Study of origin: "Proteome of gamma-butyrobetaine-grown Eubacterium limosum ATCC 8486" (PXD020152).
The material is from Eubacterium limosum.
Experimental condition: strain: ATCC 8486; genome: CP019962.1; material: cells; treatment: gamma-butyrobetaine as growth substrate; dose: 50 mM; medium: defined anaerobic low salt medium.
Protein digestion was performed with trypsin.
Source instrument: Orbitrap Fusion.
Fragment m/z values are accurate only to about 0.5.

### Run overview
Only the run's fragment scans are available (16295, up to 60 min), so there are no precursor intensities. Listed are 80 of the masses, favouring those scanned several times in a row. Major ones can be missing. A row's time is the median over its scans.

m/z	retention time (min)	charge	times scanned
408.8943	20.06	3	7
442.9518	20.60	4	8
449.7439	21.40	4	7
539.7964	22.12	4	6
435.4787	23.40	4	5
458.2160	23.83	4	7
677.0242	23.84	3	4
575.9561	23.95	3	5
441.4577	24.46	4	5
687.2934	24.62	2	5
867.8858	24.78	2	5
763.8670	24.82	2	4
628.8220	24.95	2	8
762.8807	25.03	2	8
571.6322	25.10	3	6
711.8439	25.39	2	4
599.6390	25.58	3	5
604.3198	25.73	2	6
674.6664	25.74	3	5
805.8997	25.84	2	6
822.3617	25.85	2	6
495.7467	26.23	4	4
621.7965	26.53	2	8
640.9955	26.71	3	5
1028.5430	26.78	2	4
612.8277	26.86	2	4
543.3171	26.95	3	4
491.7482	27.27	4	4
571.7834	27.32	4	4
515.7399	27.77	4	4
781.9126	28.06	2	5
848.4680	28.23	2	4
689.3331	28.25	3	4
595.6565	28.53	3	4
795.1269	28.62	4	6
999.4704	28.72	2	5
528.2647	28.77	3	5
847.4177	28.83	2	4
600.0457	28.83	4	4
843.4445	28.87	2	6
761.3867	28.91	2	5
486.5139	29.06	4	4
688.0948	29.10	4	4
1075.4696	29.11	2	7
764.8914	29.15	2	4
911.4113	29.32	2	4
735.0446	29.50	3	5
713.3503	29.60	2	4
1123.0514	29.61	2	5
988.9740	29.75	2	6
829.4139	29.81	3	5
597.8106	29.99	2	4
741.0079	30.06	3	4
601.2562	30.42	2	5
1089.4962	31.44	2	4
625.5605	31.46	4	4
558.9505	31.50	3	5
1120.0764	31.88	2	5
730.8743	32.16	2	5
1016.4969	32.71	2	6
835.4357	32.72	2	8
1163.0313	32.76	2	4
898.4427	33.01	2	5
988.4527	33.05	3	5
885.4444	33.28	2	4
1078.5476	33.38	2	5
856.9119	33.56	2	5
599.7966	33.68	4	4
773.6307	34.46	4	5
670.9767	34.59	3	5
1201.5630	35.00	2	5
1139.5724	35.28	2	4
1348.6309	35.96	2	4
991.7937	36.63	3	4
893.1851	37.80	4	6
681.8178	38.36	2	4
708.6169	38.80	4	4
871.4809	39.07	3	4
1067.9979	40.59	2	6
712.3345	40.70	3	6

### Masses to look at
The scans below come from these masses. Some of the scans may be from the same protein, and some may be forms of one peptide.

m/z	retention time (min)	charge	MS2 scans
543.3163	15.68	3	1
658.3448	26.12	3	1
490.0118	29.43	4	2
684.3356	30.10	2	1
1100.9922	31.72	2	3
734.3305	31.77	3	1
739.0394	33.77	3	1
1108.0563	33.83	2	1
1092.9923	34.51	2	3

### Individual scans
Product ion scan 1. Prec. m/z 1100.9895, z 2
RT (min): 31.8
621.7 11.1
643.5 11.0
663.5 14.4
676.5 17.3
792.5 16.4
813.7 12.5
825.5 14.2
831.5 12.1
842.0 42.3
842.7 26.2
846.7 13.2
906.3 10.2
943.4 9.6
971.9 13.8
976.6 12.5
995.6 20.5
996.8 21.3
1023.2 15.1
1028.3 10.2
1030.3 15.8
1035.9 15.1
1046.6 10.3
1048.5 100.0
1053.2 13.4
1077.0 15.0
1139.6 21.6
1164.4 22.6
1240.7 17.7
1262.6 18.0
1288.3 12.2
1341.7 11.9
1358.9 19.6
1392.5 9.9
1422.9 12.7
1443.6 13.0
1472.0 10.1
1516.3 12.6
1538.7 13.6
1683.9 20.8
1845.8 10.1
Identified fragments: y5 = 663.5 | y6 = 792.5 | y10 = 1240.7 | y15 = 1845.8 | b13 = 1538.7 | b8-H2O = 943.4 | b10-NH3 = 1164.4
Candidates, best first:
1. QNLEETDMGYDLEVEM[Oxidation]IR	about even, 60%
2. other	about even, 40%
Source protein: Phosphoenolpyruvate hydrolase family protein (B2M23_05605, A0AAC9QSX3), if the peptide is right

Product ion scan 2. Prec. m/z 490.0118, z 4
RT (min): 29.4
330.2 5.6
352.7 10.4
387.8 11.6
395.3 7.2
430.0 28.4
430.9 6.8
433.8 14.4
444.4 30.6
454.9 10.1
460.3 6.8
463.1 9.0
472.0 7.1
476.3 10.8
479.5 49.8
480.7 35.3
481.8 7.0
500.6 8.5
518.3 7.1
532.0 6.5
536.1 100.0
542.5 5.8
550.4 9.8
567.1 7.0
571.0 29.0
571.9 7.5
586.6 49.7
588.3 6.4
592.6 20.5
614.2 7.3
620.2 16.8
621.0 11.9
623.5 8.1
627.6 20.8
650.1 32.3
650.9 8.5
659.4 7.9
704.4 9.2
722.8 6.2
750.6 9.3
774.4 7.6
Identified fragments: y8²⁺ = 430.0 | y9²⁺ = 479.5 | y10²⁺ = 536.1 | y11²⁺ = 592.6 | y12³⁺ = 433.8 | b4 = 460.3 | b6 = 588.3 | b7 = 659.4 | b7²⁺ = 330.2 | b8 = 774.4 | b8²⁺ = 387.8 | b9²⁺ = 444.4 | b11²⁺ = 550.4 | y12²⁺ or y6 = 650.1
Candidates, best first:
1. KMAEAGADILVAHMGLTTK	almost certain, 99%
Source protein: Phosphoenolpyruvate hydrolase family protein (B2M23_05605, A0AAC9QSX3)

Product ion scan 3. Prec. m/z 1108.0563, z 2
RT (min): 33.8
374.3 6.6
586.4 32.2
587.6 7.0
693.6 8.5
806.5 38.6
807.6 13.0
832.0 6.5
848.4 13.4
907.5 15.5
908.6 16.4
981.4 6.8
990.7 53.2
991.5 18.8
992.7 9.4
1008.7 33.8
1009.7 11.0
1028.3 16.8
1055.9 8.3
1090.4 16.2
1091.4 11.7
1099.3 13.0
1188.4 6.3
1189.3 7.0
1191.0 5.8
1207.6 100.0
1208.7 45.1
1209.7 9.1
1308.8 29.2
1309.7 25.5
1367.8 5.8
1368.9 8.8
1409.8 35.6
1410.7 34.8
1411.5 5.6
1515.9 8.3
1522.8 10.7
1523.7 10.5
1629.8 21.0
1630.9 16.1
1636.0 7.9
Identified fragments: y3 = 374.3 | y5 = 586.4 | y7 = 848.4 | y10 = 1207.6 | y11 = 1308.8 | y12 = 1409.8 | y13 = 1522.8 | y14 = 1636.0 | b6 = 693.6 | b7 = 806.5 | b8 = 907.5 | b9 = 1008.7 | b12 = 1367.8 | b14 = 1629.8 | b9-H2O = 990.7 | p-H2O²⁺ = 1099.3 | b7 13C = 807.6 | b9-H2O 13C = 991.5 | b9 13C = 1009.7 | y10 13C = 1208.7 | y11 13C = 1309.7 | y12 13C = 1410.7 | y13 13C = 1523.7 | b14 13C = 1630.9
Candidates, best first:
1. AHELELLTTPYVFDPDQAR	highly likely, 90%
Source protein: Phosphoenolpyruvate hydrolase family protein (B2M23_05605, A0AAC9QSX3)

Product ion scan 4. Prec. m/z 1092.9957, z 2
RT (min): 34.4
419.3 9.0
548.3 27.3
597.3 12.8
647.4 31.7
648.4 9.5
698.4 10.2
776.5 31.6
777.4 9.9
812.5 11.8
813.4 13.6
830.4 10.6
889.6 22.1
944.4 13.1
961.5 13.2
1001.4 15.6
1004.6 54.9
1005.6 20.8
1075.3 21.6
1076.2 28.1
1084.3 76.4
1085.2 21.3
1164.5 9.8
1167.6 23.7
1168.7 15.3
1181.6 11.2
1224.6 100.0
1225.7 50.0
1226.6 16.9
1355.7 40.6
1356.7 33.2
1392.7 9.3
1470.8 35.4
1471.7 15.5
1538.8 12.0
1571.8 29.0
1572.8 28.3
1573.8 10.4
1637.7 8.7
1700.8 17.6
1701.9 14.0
Identified fragments: y3 = 419.3 | y4 = 548.3 | y5 = 647.4 | y6 = 776.5 | y7 = 889.6 | y8 = 1004.6 | y9 = 1167.6 | y10 = 1224.6 | y11 = 1355.7 | y12 = 1470.8 | y13 = 1571.8 | y14 = 1700.8 | b7 = 830.4 | b8 = 961.5 | b10 = 1181.6 | b13 = 1538.8 | b14 = 1637.7 | b5-NH3 = 597.3 | b6-NH3 = 698.4 | b7-H2O = 812.5 | b7-NH3 = 813.4 | b8-NH3 = 944.4 | b9-NH3 = 1001.4 | b10-NH3 = 1164.5 | b12-NH3 = 1392.7 | p-H2O²⁺ = 1084.3 | y5 13C = 648.4 | y6 13C = 777.4 | y8 13C = 1005.6 | y9 13C = 1168.7 | y10 13C = 1225.7 | y11 13C = 1356.7 | y12 13C = 1471.7 | y13 13C = 1572.8 | y14 13C = 1701.9
Candidates, best first:
1. QNLEETDMGYDLEVEMIR	almost certain, 99%
Source protein: Phosphoenolpyruvate hydrolase family protein (B2M23_05605, A0AAC9QSX3)

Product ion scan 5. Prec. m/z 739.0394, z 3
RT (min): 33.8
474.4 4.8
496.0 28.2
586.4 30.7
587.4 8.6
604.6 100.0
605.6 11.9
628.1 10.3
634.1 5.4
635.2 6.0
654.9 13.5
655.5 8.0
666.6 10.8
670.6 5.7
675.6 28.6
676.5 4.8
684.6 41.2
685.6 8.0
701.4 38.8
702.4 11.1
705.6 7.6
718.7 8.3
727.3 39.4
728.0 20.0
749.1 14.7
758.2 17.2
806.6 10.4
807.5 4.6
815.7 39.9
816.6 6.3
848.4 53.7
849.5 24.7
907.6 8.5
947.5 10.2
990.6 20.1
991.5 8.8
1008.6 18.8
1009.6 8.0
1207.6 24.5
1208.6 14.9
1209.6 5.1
The same neutral mass as scan 3, in a different charge state and at about the same time. Shared peaks include scan 3's b7, b8, b9, y5, y7 and y10.
Identified fragments: y5 = 586.4 | y6 = 701.4 | y7 = 848.4 | y8 = 947.5 | y8²⁺ = 474.4 | y10 = 1207.6 | y10²⁺ = 604.6 | y11²⁺ = 654.9 | y12²⁺ = 705.6 | b7 = 806.6 | b8 = 907.6 | b9 = 1008.6 | b11²⁺ = 635.2 | b12²⁺ = 684.6 | b13²⁺ = 758.2 | b14²⁺ = 815.7 | b9-H2O = 990.6 | b9-H2O²⁺ = 496.0 | b13-H2O²⁺ = 749.1 | b12-H2O²⁺ or b6-H2O = 675.6 | y5 13C = 587.4 | y6 13C = 702.4 | b7 13C = 807.5 | y7 13C = 849.5 | b9-H2O 13C = 991.5 | b9 13C = 1009.6 | y10 13C = 1208.6
Candidates, best first:
1. AHELELLTTPYVFDPDQAR	highly likely, 90%
Source protein: Phosphoenolpyruvate hydrolase family protein (B2M23_05605, A0AAC9QSX3)

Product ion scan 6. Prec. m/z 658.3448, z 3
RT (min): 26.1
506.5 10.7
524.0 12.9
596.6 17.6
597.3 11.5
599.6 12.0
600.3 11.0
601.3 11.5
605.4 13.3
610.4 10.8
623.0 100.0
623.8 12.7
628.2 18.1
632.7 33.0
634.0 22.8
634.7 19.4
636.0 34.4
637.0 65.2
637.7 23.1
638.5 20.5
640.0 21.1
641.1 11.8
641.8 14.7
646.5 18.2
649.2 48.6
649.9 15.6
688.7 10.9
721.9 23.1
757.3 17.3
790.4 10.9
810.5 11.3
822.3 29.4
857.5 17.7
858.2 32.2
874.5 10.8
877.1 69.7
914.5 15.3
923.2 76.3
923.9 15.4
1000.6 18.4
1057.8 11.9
Identified fragments: y8 = 874.5 | y11²⁺ = 600.3 | y14²⁺ = 721.9 | y16²⁺ = 822.3 | y18²⁺ = 923.2 | b10 = 1000.6 | y15²⁺ or b8-NH3 = 757.3 | y17²⁺ or y8-NH3 = 857.5
Candidates, best first:
1. KMAEAGADILVAHM[Oxidation]GLTTK	almost certain, 99%
Source protein: Phosphoenolpyruvate hydrolase family protein (B2M23_05605, A0AAC9QSX3)

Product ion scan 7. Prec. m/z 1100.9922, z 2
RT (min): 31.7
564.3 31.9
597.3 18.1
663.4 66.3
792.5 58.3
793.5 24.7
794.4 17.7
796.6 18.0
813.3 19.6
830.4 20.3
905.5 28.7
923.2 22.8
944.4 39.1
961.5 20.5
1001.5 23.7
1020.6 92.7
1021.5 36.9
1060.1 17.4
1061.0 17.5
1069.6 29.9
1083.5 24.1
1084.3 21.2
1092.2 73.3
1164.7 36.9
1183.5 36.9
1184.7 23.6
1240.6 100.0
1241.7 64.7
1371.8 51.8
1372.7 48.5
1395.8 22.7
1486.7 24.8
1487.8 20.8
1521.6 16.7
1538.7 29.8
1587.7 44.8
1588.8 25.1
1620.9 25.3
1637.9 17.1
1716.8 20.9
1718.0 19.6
Compared with scan 4, this peptide measures about 15.99 Da heavier. Recurring here: that scan's b7, b8 and b13. Shifted by that mass: scan 4's y4 to 564.3, y5 to 663.4, y6 to 792.5, y7 to 905.5, y8 to 1020.6.
Identified fragments: y4 = 564.3 | y5 = 663.4 | y6 = 792.5 | y7 = 905.5 | y8 = 1020.6 | y9 = 1183.5 | y10 = 1240.6 | y11 = 1371.8 | y12 = 1486.7 | y13 = 1587.7 | y14 = 1716.8 | b7 = 830.4 | b8 = 961.5 | b13 = 1538.7 | b5-NH3 = 597.3 | b7-NH3 = 813.3 | b8-NH3 = 944.4 | b9-NH3 = 1001.5 | b13-NH3 = 1521.6 | p-H2O²⁺ = 1092.2 | y6 13C = 793.5 | y8 13C = 1021.5 | y9 13C = 1184.7 | y10 13C = 1241.7 | y11 13C = 1372.7 | y12 13C = 1487.8 | y13 13C = 1588.8
Candidates, best first:
1. QNLEETDMGYDLEVEM[Oxidation]IR	almost certain, 99%
Source protein: Phosphoenolpyruvate hydrolase family protein (B2M23_05605, A0AAC9QSX3)

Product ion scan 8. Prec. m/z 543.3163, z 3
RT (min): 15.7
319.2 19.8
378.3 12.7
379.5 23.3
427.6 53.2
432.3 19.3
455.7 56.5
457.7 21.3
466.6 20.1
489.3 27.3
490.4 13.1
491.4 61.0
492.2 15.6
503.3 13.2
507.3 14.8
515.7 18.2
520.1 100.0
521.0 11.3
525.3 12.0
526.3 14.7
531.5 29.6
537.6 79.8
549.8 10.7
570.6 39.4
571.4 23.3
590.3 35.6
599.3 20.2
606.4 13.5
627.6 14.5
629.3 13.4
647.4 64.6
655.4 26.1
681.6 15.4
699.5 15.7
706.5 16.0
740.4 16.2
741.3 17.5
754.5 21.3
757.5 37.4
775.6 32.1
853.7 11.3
Identified fragments: y3 = 319.2 | y4 = 432.3 | y5 = 489.3 | y6 = 590.3 | y7 = 647.4 | y9 = 775.6 | y11²⁺ = 466.6 | y12²⁺ = 515.7 | b8 = 754.5 | b9 = 853.7 | b9²⁺ = 427.6 | b10²⁺ = 455.7 | b11²⁺ = 491.4 | b12²⁺ = 520.1 | b13²⁺ = 570.6 | b15²⁺ = 655.4 | y14²⁺ or y7-H2O = 629.3 | p-H2O³⁺ = 537.6
Candidates, best first:
1. AKGDILVGVGAGTGITAK	almost certain, 99%
Source protein: Phosphoenolpyruvate hydrolase family protein (B2M23_05605, A0AAC9QSX3)

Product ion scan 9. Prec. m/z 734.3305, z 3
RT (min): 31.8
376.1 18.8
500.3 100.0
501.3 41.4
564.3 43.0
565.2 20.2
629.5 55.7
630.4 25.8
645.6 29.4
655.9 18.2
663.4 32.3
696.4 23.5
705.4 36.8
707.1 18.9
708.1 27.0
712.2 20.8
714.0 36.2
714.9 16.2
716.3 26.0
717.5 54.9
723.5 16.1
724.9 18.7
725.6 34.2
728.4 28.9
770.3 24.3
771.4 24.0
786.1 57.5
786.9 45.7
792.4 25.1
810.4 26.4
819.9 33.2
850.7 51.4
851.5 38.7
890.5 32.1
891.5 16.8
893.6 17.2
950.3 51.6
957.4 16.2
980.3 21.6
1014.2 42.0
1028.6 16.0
Same neutral mass as scan 7, in a different charge state and at about the same time. The peaks in common include scan 7's y4, y5 and y6.
Identified fragments: y4 = 564.3 | y5 = 663.4 | y6 = 792.4 | y16²⁺ = 980.3 | b12²⁺ = 705.4 | b13²⁺ = 770.3 | b16²⁺ = 957.4 | b17²⁺ = 1014.2 | b12-H2O²⁺ = 696.4 | b14-H2O²⁺ = 810.4 | p-H2O³⁺ = 728.4 | y4 13C = 565.2
Candidates, best first:
1. QNLEETDMGYDLEVEM[Oxidation]IR	highly likely, 90%
Source protein: Phosphoenolpyruvate hydrolase family protein (B2M23_05605, A0AAC9QSX3)

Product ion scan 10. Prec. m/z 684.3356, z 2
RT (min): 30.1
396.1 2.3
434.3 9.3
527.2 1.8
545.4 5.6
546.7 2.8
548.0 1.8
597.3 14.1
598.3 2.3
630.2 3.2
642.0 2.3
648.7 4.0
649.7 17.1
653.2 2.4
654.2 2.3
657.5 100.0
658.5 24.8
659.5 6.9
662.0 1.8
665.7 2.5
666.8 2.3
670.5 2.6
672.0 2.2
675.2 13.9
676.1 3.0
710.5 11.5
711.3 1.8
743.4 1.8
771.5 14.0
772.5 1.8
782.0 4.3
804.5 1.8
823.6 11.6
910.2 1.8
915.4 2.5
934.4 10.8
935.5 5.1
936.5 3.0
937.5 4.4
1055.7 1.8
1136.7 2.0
Identified fragments: y4 = 434.3 | y5 = 597.3 | y6 = 710.5 | y7 = 823.6 | b6 = 545.4 | b8 = 771.5 | b9 = 934.4 | p-H2O²⁺ = 675.2 | y5 13C = 598.3 | y6 13C = 711.3 | b8 13C = 772.5 | b9 13C = 935.5
Candidates, best first:
1. GGADMLIIYN[Deamidated]SGR	highly likely, 95%
Source protein: Phosphoenolpyruvate hydrolase family protein (B2M23_05605, A0AAC9QSX3)

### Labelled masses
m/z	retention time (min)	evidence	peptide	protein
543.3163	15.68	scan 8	AKGDILVGVGAGTGITAK	Phosphoenolpyruvate hydrolase family protein (A0AAC9QSX3)
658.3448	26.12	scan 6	KMAEAGADILVAHM[Oxidation]GLTTK	Phosphoenolpyruvate hydrolase family protein (A0AAC9QSX3)
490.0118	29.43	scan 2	KMAEAGADILVAHMGLTTK	Phosphoenolpyruvate hydrolase family protein (A0AAC9QSX3)
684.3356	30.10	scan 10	GGADMLIIYN[Deamidated]SGR	Phosphoenolpyruvate hydrolase family protein (A0AAC9QSX3)
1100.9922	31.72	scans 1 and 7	QNLEETDMGYDLEVEM[Oxidation]IR	Phosphoenolpyruvate hydrolase family protein (A0AAC9QSX3)
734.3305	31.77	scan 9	QNLEETDMGYDLEVEM[Oxidation]IR	Phosphoenolpyruvate hydrolase family protein (A0AAC9QSX3)
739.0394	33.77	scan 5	AHELELLTTPYVFDPDQAR	Phosphoenolpyruvate hydrolase family protein (A0AAC9QSX3)
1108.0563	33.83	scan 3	AHELELLTTPYVFDPDQAR	Phosphoenolpyruvate hydrolase family protein (A0AAC9QSX3)
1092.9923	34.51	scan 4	QNLEETDMGYDLEVEMIR	Phosphoenolpyruvate hydrolase family protein (A0AAC9QSX3)

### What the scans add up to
- Scans 2, 3, 4, 5, 6, 7, 8, 9 and 10: 5 peptides of Phosphoenolpyruvate hydrolase family protein (B2M23_05605, A0AAC9QSX3). These scans cover residues 18-35, 40-52, 133-150 and 152-189 of its 276 residues. Scan 1 may belong here too.